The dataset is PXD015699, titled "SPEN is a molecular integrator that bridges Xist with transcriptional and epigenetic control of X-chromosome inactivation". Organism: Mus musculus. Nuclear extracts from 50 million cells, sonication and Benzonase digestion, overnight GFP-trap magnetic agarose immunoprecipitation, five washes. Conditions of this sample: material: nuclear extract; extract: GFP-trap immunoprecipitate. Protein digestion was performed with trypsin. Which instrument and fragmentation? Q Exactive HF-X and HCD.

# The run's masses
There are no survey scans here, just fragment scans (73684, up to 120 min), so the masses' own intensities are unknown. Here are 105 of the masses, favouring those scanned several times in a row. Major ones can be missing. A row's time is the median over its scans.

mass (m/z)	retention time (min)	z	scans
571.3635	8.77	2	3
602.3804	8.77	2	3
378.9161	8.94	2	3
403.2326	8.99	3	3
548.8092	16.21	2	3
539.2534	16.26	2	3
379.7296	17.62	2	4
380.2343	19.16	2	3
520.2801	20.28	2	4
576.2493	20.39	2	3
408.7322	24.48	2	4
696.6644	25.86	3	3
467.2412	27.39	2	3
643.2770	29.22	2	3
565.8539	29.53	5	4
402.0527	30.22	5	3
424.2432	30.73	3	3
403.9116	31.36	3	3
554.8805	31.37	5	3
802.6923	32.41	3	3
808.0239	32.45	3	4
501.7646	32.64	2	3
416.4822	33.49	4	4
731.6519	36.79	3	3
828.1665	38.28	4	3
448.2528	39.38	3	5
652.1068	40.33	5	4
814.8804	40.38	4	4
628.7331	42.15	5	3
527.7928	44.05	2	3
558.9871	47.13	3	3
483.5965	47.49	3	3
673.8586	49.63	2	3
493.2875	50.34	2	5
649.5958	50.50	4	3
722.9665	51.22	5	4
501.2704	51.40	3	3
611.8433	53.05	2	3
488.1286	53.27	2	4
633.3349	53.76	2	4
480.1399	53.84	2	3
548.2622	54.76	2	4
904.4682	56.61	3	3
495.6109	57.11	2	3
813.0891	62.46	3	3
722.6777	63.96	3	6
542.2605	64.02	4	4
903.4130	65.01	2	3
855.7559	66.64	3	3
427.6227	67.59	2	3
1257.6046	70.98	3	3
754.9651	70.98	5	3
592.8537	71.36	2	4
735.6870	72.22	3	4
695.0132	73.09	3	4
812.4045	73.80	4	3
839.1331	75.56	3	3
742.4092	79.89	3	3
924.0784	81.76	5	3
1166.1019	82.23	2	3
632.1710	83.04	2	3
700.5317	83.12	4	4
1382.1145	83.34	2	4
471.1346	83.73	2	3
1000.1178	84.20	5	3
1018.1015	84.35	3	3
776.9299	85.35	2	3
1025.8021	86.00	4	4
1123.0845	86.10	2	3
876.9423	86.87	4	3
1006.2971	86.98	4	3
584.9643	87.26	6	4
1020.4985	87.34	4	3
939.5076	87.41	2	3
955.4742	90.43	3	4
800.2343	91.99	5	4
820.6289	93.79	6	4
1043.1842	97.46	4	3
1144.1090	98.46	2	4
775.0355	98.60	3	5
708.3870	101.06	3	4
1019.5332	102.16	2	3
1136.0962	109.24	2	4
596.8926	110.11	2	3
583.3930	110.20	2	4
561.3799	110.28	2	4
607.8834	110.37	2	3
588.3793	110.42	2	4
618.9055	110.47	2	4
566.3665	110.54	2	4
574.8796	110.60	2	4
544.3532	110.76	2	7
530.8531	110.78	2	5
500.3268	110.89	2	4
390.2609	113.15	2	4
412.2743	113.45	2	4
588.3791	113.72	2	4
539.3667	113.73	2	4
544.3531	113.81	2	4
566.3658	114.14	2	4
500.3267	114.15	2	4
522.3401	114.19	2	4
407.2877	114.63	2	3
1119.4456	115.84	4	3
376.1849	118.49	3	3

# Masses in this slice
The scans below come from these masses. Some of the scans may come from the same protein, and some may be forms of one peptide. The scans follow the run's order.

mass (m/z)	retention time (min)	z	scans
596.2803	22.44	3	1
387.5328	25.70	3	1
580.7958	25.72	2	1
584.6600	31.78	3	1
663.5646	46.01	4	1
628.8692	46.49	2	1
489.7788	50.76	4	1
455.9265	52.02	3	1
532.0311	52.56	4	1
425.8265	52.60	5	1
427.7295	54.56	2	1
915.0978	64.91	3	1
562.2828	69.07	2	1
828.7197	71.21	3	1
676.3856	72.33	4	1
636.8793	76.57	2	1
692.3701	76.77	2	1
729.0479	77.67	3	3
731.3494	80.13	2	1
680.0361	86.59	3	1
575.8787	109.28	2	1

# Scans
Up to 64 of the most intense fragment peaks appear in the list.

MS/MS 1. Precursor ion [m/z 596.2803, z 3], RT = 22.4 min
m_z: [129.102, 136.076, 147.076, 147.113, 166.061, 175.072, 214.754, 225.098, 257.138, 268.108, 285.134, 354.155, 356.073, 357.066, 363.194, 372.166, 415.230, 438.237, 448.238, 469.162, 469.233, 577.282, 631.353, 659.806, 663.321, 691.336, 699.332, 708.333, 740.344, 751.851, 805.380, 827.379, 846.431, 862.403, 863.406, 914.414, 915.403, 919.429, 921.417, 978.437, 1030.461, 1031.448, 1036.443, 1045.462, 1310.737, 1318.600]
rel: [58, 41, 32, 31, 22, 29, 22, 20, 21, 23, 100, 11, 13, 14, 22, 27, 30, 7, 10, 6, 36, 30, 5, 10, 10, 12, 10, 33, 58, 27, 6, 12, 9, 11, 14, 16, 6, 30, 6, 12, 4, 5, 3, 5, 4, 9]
Peak annotations:
147.11,y1 +K
663.32,y6
863.41,y8 +EA
978.44,y9 +D
1318.60,y12 +PDK
659.81,y12^2
708.33,y13^2 +P
751.85,y14^2 +S
285.13,b2 +FH
372.17,b3 +S
129.10,y1-18
699.33,y13-18^2
354.16,b3-18
1036.44,b9-17
257.14,a2
438.24,int. PPDK
Putative peptide: FHSPPDKDEAEATSQK
Posterior probability: 90%

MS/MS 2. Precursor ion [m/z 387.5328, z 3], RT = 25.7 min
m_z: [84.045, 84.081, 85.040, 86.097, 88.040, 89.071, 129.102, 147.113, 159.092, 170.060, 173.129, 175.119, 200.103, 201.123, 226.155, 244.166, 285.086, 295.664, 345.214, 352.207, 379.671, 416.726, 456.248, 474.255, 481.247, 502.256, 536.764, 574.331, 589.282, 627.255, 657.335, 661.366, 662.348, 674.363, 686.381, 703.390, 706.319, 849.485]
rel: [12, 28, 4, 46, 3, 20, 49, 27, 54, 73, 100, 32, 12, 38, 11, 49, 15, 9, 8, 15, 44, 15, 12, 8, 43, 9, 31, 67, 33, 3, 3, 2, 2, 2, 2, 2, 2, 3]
Peak annotations:
175.12,y1 +R
295.66,y5^2
352.21,y6^2 +L
416.73,y7^2 +E
481.25,y8^2 +E
200.10,b2 +AQ
502.26,y4-17
686.38,y6-17
536.76,y9-17^2
84.05,imm. E-18
86.10,imm. L/I
Putative peptide: AQEELAGMRR
Posterior probability: 99%

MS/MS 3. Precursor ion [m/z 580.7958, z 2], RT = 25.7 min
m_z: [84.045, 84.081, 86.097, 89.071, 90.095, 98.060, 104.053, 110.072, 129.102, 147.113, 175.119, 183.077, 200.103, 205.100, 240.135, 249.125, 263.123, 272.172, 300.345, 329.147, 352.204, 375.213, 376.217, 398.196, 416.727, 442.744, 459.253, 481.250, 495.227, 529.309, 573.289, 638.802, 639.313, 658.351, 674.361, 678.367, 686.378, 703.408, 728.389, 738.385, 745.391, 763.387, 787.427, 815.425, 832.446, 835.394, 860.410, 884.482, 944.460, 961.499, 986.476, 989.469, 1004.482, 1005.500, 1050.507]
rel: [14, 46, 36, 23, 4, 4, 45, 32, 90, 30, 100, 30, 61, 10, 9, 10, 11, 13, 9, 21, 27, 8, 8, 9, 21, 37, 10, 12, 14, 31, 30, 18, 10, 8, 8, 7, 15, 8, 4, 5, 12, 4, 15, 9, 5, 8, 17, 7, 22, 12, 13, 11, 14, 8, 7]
Same neutral mass as scan 2, at another charge and at about the same time. Recurring here: scan 2's b2, y1, y6^2, y7^2 and y8^2.
Peak annotations:
175.12,y1 +R
703.41,y6
352.20,y6^2
832.45,y7 +E
416.73,y7^2
961.50,y8 +E
481.25,y8^2
200.10,b2 +AQ
329.15,b3 +E
986.48,b9
573.29,y5-17
686.38,y6-17
815.43,y7-17
944.46,y8-17
183.08,b2-17
84.05,imm. E-18
86.10,imm. L/I
104.05,imm. M
Putative peptide: AQEELAGMRR
Posterior probability: 90%

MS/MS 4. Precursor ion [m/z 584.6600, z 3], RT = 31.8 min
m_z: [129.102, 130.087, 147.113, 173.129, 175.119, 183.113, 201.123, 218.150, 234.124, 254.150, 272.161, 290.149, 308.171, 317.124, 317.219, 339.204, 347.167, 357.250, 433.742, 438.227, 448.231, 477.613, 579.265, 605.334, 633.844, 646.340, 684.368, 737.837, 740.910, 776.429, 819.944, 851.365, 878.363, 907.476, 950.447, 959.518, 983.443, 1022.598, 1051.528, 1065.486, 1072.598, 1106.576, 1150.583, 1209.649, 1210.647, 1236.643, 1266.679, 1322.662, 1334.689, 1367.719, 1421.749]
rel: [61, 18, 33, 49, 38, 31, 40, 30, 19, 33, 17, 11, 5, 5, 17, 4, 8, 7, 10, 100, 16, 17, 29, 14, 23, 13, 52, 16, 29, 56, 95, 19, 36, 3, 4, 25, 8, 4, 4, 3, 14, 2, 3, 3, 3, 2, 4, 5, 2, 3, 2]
Peak annotations:
147.11,y1 +K
218.15,y2 +A
317.22,y3 +V
646.34,y6 +EAE
959.52,y9 +ANK
1072.60,y10 +L
1209.65,y11 +H
605.33,y11^2
1266.68,y12 +G
633.84,y12^2
1367.72,y13 +T
684.37,y13^2
740.91,y14^2 +L
776.43,y15^2 +A
819.94,y16^2 +S
201.12,b2 +IS
272.16,b3 +A
129.10,y1-18
130.09,y1-17
183.11,b2-18
254.15,b3-18
173.13,a2
308.17,int. GHL
1210.65,y11 iso1
Putative peptide: ISALTGHLANKEAEVAK
Posterior probability: 99%

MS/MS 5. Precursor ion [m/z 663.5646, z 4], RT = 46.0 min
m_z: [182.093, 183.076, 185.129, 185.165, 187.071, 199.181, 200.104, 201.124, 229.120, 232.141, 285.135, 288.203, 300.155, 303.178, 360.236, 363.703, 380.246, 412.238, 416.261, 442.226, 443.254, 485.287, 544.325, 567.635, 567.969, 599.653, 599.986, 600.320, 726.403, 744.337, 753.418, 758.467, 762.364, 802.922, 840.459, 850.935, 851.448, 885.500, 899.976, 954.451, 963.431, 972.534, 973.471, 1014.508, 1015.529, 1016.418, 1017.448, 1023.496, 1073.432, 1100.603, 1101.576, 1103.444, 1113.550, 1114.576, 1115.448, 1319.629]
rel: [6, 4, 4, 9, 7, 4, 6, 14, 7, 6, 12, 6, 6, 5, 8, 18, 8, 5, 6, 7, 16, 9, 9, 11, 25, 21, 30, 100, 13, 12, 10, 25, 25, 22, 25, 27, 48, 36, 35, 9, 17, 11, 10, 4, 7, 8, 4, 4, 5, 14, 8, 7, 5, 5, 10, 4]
Peak annotations:
288.20,y2 +IR
762.36,y6
954.45,y16^2
285.14,b2 +FH
744.34,b7
Putative peptide: FHSTEAAGEANREQTFLESEEIR
Posterior probability: 45%
Other candidates: something else - 55%

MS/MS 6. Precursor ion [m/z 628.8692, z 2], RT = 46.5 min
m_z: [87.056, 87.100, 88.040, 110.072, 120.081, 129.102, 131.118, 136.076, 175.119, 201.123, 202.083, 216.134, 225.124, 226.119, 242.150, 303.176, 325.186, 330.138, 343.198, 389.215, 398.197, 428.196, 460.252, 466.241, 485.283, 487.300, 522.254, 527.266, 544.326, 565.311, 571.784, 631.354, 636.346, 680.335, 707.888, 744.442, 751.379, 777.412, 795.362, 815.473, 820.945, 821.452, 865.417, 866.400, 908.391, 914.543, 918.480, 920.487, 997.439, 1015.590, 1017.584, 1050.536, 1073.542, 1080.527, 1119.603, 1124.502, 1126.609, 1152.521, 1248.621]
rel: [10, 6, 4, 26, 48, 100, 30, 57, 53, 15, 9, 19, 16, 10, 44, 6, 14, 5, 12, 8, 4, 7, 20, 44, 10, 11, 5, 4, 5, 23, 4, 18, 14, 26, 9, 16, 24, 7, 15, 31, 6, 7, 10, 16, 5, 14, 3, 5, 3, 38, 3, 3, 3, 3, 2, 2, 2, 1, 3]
Peak annotations:
175.12,y1 +R
544.33,y4 +QQI
631.35,y5 +S
744.44,y6 +L
815.47,y7 +A
914.54,y8 +V
1015.59,y9 +T
242.15,b2 +LQ
343.20,b3 +T
225.12,b2-17
325.19,b3-18
Putative peptide: LQTVALSQQIR
Posterior probability: 99%

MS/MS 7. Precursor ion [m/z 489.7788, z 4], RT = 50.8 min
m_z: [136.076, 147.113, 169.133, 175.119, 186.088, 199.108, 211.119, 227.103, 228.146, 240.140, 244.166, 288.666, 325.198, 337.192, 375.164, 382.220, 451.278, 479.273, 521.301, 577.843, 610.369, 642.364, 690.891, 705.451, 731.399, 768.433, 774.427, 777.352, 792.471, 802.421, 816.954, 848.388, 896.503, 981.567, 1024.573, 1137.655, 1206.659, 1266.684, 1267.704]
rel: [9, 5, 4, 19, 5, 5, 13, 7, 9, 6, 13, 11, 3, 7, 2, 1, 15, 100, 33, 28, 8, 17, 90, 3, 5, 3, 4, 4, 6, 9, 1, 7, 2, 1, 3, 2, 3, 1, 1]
Peak annotations:
175.12,y1 +R
610.37,y6
521.30,y10^2
577.84,y11^2 +L
642.36,y12^2 +E
690.89,y13^2 +P
228.15,b2 +AR
325.20,b3 +P
479.27,b5 +PG
240.14,b5^2
288.67,b6^2 +P
337.19,b7^2 +P
802.42,b8 +E
896.50,y8-17
1024.57,y10-17
1137.66,y11-17
211.12,b2-17
451.28,a5
774.43,a8
199.11,int. PE-28
227.10,int. PE
Putative peptide: ARPPGPPELGAFRGPPLAR
Posterior probability: 99%

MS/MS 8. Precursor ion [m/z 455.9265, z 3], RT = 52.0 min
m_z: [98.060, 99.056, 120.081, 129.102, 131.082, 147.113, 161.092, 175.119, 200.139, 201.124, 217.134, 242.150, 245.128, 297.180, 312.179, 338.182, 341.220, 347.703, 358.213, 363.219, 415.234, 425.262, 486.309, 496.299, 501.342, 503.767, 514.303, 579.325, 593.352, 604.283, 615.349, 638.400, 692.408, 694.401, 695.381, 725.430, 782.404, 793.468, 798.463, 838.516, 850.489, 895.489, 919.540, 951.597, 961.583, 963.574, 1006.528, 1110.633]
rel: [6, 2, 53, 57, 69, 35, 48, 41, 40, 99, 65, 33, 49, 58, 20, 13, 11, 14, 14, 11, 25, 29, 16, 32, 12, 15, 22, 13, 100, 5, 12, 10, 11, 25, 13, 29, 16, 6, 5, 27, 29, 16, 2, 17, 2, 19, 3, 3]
Peak annotations:
175.12,y1 +R
312.18,y2 +H
425.26,y3 +I
496.30,y4 +A
593.35,y5 +P
297.18,y5^2
694.40,y6 +T
347.70,y6^2
793.47,y7 +V
850.49,y8 +G
963.57,y9 +L
1110.63,y10 +F
131.08,a2
358.21,int. PFL
415.23,int. PFLG
514.30,int. PFLGV
615.35,int. PFLGVT
120.08,imm. F
Putative peptide: SAPFLGVTPAIHR
Posterior probability: 99%

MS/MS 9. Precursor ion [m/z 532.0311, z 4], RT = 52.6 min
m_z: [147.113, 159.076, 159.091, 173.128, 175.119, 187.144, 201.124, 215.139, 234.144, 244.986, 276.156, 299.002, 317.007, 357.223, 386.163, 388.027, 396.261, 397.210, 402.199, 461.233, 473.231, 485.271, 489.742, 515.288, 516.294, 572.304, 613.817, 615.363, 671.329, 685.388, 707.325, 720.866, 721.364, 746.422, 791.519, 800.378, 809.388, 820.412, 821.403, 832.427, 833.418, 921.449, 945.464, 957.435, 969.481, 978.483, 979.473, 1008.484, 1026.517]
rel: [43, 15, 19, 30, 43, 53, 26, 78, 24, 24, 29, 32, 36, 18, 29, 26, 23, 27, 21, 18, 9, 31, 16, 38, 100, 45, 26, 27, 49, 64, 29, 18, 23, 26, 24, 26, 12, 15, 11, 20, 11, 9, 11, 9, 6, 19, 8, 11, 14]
Peak annotations:
147.11,y1 +K
234.14,y2 +S
397.21,y3 +Y
832.43,y7
969.48,y8 +H
1026.52,y9 +G
613.82,y11^2 +SL
671.33,y12^2 +D
720.87,y13^2 +V
485.27,b5
572.30,b6 +S
685.39,b7 +L
721.36,y13^2 iso1
Putative peptide: KGADLSLVDSLGHNALHYSK
Posterior probability: 99%

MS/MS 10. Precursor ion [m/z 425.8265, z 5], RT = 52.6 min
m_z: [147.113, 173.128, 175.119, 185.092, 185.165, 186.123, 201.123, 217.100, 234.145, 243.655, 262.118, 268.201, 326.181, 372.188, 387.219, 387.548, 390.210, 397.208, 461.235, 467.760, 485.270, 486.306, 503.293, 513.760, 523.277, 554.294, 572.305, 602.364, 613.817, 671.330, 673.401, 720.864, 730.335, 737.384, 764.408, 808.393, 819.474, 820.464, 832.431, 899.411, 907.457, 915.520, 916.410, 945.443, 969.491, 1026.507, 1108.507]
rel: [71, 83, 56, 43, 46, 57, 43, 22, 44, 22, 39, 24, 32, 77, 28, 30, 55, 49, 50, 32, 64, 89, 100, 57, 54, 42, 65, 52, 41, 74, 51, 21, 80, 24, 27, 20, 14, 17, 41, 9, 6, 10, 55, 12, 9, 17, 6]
Same neutral mass as scan 9, in a different charge state and at about the same time. Recurring here: that scan's y2, y3, y7, y8, y9, y11^2, y12^2 and y13^2.
Peak annotations:
147.11,y1 +K
234.15,y2 +S
397.21,y3 +Y
832.43,y7
969.49,y8 +H
1026.51,y9 +G
513.76,y9^2
613.82,y11^2 +SL
671.33,y12^2 +D
720.86,y13^2 +V
186.12,b2 +KG
372.19,b4 +AD
485.27,b5 +L
572.31,b6 +S
554.29,b6-18
Putative peptide: KGADLSLVDSLGHNALHYSK
Posterior probability: 99%

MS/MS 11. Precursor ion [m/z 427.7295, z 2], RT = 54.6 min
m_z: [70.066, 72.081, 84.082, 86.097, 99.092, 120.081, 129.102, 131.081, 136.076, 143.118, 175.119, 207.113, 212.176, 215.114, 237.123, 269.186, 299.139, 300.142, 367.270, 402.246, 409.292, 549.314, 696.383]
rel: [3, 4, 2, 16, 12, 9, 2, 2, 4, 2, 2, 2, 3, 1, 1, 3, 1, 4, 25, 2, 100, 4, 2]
Peak annotations:
175.12,y1 +R
402.25,y3 +NL
549.31,y4 +F
696.38,y5 +F
131.08,a2
86.10,imm. L/I
120.08,imm. F
Putative peptide: ASFFNLR
Posterior probability: 98%

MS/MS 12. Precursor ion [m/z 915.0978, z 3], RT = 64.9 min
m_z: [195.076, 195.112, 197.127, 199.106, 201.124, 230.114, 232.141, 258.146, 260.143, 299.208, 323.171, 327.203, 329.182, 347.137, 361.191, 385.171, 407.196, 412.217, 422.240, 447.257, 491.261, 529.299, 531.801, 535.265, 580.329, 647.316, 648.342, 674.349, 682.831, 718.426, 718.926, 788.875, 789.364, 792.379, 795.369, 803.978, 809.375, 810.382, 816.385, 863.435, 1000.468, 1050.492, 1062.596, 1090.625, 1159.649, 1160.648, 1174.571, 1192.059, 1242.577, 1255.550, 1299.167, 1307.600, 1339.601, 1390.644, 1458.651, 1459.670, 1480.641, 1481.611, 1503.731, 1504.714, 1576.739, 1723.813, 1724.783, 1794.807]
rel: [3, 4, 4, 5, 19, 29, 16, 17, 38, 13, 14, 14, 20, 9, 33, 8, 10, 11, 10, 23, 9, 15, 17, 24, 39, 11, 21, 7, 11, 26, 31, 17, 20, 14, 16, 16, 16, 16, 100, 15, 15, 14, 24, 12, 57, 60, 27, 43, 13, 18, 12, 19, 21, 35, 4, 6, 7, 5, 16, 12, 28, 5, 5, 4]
Peak annotations:
816.39,y8
682.83,y12^2
1576.74,y14 +PD
788.88,y14^2
1723.81,y15 +F
1050.49,y19^2
1192.06,y22^2 +PAD
1242.58,y23^2 +T
260.14,b2 +MK
361.19,b3 +T
327.20,int. KTP
385.17,int. TPAD
Putative peptide: MKTPADTGFAFPDWAYKPESSPGSR
Posterior probability: 90%

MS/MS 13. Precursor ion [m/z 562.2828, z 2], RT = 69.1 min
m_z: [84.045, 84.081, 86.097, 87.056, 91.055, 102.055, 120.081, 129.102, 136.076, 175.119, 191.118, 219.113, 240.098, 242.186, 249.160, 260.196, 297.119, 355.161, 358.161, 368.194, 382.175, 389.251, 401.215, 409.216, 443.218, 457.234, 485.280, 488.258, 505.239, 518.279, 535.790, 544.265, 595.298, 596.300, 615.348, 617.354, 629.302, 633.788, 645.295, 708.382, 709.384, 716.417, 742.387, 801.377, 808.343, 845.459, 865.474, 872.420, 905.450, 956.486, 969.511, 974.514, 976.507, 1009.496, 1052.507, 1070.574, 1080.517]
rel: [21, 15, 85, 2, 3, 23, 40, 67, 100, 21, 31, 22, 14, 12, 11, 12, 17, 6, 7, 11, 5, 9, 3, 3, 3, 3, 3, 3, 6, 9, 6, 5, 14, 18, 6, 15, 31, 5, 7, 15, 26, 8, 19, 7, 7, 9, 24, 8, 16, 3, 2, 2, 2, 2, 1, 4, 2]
Peak annotations:
175.12,y1 +R
409.22,y3 +FS
629.30,y5 +GY
742.39,y6 +L
905.45,y7 +Y
1052.51,y8 +F
219.11,b2 +AF
382.18,b3 +Y
191.12,a2
86.10,imm. L/I
120.08,imm. F
136.08,imm. Y
Putative peptide: AFYLGYFSR
Posterior probability: 99%

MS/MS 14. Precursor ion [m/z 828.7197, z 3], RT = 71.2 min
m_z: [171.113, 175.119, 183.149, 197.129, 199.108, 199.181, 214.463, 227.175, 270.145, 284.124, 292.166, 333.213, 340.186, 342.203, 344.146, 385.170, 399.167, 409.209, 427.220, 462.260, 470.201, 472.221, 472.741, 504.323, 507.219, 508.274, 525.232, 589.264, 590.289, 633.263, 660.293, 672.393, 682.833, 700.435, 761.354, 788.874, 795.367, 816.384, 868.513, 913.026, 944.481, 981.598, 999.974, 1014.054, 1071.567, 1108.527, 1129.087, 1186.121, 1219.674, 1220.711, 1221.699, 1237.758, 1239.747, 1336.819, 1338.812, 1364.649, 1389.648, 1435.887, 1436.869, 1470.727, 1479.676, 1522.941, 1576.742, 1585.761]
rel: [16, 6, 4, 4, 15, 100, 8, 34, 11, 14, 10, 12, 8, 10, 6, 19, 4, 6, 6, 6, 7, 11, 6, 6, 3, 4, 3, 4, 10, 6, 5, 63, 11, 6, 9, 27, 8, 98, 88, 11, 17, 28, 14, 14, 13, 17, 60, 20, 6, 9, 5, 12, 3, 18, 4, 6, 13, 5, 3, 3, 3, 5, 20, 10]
Against scan 12, the neutral mass is about 259.13 Da lighter. The peaks in common include scan 12's y8, y12^2, y14 and y14^2.
Peak annotations:
175.12,y1 +R
590.29,y6
816.38,y8 +PE
944.48,y9 +K
472.74,y9^2
1364.65,y12 +WAY
682.83,y12^2
1479.68,y13 +D
1576.74,y14 +P
788.87,y14^2
999.97,y18^2
199.11,b2 +TP
270.15,b3 +A
385.17,b4 +D
761.35,b8
525.23,b6-18
171.11,a2
284.12,int. PAD
399.17,int. PDW
470.20,int. PDWA
589.26,int. PADTGF
633.26,int. PDWAY
Putative peptide: TPADTGFAFPDWAYKPESSPGSR
Posterior probability: 99%
Probably co-isolated: ILDDSDSNTSVVQKLPVPLESVK/3 at m/z 828.45, with b2 227.18, y3 333.21, b3 342.20, y6 672.39, y8 868.51, y9 981.60, y11 1237.76, y12 1336.82, y13 1435.89

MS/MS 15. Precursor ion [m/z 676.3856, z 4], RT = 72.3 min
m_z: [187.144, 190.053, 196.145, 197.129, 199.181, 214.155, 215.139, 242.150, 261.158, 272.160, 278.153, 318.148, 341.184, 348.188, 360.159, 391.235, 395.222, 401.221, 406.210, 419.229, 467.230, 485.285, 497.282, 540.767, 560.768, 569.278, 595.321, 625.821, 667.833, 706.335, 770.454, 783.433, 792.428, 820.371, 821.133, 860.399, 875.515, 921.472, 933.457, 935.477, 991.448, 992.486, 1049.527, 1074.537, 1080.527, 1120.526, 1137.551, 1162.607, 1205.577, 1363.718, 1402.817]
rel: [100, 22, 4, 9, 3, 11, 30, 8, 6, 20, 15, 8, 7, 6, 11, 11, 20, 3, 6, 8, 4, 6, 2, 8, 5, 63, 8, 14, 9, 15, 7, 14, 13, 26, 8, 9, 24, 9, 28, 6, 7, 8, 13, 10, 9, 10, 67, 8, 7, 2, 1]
Peak annotations:
261.16,y2 +NK
348.19,y3 +S
770.45,y14^2
875.52,y16^2 +PL
783.43,y22^3
821.13,y23^3 +L
242.15,b2 +QL
595.32,b6-18
214.16,a2
Putative peptide: QLLSGNPDKPLGLIDRLNSPLLSNK
Posterior probability: 90%

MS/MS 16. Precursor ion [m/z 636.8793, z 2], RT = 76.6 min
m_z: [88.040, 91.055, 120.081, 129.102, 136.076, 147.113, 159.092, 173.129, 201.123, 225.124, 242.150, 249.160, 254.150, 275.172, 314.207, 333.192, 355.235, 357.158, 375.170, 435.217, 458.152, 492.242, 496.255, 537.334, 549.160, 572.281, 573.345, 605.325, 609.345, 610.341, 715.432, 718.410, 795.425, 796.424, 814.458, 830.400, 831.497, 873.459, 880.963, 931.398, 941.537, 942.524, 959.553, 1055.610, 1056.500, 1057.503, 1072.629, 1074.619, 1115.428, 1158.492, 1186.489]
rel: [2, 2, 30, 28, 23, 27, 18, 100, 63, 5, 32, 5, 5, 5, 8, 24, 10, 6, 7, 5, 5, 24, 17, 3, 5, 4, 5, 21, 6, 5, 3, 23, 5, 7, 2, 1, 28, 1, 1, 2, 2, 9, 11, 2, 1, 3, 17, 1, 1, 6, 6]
Peak annotations:
147.11,y1 +K
435.22,y4 +NSS
492.24,y5 +G
605.33,y6 +L
718.41,y7 +L
831.50,y8 +L
959.55,y9 +Q
1072.63,y10 +L
201.12,b2 +TV
314.21,b3 +L
129.10,y1-18
941.54,y9-18
942.52,y9-17
1055.61,y10-17
537.33,b5-18
173.13,a2
242.15,int. LQ
355.24,int. LQL
Putative peptide: TVLQLLLGNSSK
Posterior probability: 99%

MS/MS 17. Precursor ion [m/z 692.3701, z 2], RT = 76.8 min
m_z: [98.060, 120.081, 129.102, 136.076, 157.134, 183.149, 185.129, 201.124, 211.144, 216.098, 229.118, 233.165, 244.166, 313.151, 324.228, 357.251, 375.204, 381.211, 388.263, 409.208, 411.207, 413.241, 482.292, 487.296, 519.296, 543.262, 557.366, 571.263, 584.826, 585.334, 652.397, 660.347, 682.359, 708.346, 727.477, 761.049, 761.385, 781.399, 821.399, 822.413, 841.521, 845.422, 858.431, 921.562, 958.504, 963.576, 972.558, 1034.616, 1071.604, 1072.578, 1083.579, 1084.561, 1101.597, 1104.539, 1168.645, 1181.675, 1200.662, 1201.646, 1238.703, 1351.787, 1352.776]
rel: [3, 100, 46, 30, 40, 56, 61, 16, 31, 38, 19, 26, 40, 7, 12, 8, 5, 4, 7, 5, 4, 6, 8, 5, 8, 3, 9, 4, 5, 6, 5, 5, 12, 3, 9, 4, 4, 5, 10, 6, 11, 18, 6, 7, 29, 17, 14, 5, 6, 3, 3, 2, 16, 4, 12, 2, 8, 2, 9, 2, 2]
Peak annotations:
519.30,y4
682.36,y5 +Y
845.42,y6 +Y
958.50,y7 +L
1168.65,y9 +PI
584.83,y9^2
216.10,b2 +TN
313.15,b3 +P
129.10,y1-18
409.21,b4-17
324.23,int. PIL
571.26,int. LYYM
781.40,int. PILYYM
136.08,imm. Y
Putative peptide: TNPILYYMLQK
Posterior probability: 99%
Probably co-isolated: ALVEMNGISLLPK/2 at m/z 692.90, with b2 185.13, y2 244.17, y3 357.25, b4 413.24, y5 557.37, y7 727.48, y9 972.56, y10 1101.60, y11 1200.66

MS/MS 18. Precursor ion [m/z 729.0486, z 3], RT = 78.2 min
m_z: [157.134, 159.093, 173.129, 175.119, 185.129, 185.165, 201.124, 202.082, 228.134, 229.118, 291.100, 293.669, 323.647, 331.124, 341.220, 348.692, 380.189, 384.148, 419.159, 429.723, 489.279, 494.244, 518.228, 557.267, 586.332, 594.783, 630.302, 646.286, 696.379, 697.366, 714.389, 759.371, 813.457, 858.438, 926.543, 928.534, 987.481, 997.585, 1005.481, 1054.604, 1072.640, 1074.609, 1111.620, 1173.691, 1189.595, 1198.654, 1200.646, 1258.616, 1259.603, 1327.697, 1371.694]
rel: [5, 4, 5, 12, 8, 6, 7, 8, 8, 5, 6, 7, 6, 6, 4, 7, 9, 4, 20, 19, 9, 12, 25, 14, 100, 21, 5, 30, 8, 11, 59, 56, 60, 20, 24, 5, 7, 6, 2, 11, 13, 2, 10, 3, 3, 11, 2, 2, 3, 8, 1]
Peak annotations:
175.12,y1 +R
1327.70,y11
646.29,b6
759.37,b7 +L
858.44,b8 +V
1189.60,b11 +TVM
Putative peptide: M(ox)NTSPVLVTVMLLFM(ox)LGMR
Posterior probability: 70%
Other candidates: M(ox)NTSPVLVTVMLLFMLGM(ox)R - 10%; M(ox)NTSPVLVTVM(ox)LLFMLGMR - 10%
The site of the modification is ambiguous.

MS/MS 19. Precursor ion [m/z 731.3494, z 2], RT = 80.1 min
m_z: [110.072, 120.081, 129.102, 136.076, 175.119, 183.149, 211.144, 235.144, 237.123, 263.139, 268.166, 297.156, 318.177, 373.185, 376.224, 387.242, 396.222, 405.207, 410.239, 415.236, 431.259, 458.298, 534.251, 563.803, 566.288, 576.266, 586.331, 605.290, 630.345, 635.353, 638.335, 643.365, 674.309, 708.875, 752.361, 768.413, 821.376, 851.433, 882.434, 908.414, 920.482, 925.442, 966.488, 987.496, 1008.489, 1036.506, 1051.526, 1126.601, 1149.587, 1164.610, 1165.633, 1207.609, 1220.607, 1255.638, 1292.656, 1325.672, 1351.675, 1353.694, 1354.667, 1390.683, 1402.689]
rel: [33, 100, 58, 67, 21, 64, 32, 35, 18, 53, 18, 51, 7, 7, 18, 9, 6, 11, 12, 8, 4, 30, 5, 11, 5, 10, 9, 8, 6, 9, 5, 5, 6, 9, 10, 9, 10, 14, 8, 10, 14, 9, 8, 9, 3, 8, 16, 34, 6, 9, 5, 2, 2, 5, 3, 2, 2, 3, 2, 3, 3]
Peak annotations: none made
Putative peptide: unidentified
A peptide near this m/z would explain some peaks: RTDEATFSKIPIGFIPLGQTSSLSHTLFAESGNK/5 at m/z 730.78, with y3 318.18, b3 373.19, y4 405.21, y5 534.25, y6 605.29, b6 674.31, y7 752.36, b7 821.38, b8 908.41, y9 966.49, b9 1036.51, b10 1149.59

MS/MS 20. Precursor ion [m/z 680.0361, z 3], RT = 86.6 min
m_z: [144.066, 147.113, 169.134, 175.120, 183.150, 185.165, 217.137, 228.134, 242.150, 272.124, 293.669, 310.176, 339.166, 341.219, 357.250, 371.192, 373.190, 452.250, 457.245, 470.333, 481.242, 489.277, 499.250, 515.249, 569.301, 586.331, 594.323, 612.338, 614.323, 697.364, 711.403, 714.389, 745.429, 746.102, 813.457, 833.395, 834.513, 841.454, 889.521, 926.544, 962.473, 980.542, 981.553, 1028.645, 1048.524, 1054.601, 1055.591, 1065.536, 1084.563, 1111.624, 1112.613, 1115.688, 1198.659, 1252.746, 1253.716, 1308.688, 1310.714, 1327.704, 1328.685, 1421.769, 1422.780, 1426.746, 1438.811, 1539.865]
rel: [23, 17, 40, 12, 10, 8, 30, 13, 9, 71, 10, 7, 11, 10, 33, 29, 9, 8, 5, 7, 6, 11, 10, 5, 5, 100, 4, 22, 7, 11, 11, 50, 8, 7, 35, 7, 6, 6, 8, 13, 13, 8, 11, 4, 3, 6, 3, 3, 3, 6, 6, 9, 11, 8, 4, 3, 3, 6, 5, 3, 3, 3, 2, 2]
Peak annotations:
175.12,y1 +R
980.54,y8
1327.70,y11 +TVM(ox)
1426.75,y12 +V
1539.87,y13 +L
499.25,b5
612.34,b6 +L
711.40,b7 +V
481.24,b5-18
594.32,b6-18
Putative peptide: NTSPVLVTVM(ox)LLFMLGMR
Posterior probability: 85%
Other candidates: something else - 15%
Probably co-isolated: LMQITSLHSLNAFLLPIK/3 at m/z 680.40, with y1 147.11, y3 357.25, b3 373.19, y4 470.33, y10 1115.69, y11 1252.75

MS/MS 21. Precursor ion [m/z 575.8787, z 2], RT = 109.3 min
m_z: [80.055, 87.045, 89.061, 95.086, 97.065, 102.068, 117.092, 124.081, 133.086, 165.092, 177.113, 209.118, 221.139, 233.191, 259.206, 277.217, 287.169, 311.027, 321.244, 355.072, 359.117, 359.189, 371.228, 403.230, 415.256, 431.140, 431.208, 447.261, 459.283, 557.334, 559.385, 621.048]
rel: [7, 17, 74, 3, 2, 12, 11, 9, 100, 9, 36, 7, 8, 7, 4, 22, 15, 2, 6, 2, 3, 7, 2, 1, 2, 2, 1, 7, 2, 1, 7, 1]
Peak annotations: none made
Putative peptide: no peptide assigned

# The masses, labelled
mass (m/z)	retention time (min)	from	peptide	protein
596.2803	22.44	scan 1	FHSPPDKDEAEATSQK	Xrcc1
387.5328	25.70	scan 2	AQEELAGMRR	Rai14
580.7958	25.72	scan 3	AQEELAGMRR	Rai14
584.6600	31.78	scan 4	ISALTGHLANKEAEVAK	Rai14
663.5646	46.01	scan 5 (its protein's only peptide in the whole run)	FHSTEAAGEANREQTFLESEEIR (only a guess)	Mbd4, if the peptide is right (rests on one peptide)
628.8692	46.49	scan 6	LQTVALSQQIR	Nrip1
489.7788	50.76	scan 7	ARPPGPPELGAFRGPPLAR	Erf
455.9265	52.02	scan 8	SAPFLGVTPAIHR	Nrip1
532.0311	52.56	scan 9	KGADLSLVDSLGHNALHYSK	Rai14
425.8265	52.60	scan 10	KGADLSLVDSLGHNALHYSK	Rai14
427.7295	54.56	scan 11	ASFFNLR	Nrip1
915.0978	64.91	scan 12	MKTPADTGFAFPDWAYKPESSPGSR	Erf
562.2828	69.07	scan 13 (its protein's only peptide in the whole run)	AFYLGYFSR	Akap17b (rests on one peptide)
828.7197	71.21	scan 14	TPADTGFAFPDWAYKPESSPGSR	Erf
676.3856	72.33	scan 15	QLLSGNPDKPLGLIDRLNSPLLSNK	Nrip1
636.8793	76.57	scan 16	TVLQLLLGNSSK	Nrip1
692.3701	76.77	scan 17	TNPILYYMLQK	Nrip1
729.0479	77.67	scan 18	M(ox)NTSPVLVTVMLLFM(ox)LGMR (site uncertain)	Trav6-4
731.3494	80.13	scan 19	not assigned	-
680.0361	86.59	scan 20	NTSPVLVTVM(ox)LLFMLGMR	Trav6-4
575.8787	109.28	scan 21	not assigned	-

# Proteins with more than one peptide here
- Scans 2, 3, 4, 9 and 10: 3 peptides of Ankycorbin (Rai14, Q9EP71). These scans cover residues 207-226, 750-766 and 858-867 of its 979 residues.
- Scans 6, 8, 11, 15, 16 and 17: 6 peptides of Nuclear receptor-interacting protein 1 (Nrip1, Q8CBD1). These scans cover residues 144-154, 654-678, 712-723, 779-791, 1066-1076 and 1119-1125 of its 1161 residues.
- Scans 7, 12 and 14: 3 peptides of ETS domain-containing transcription factor ERF (Erf, P70459). These scans cover residues 1-25 and 206-224 of its 551 residues.
- Scans 18 and 20: 2 peptides of T cell receptor alpha variable 6-4 (Trav6-4, A0A075B6B4). These scans cover residues 1-19 of its 115 residues.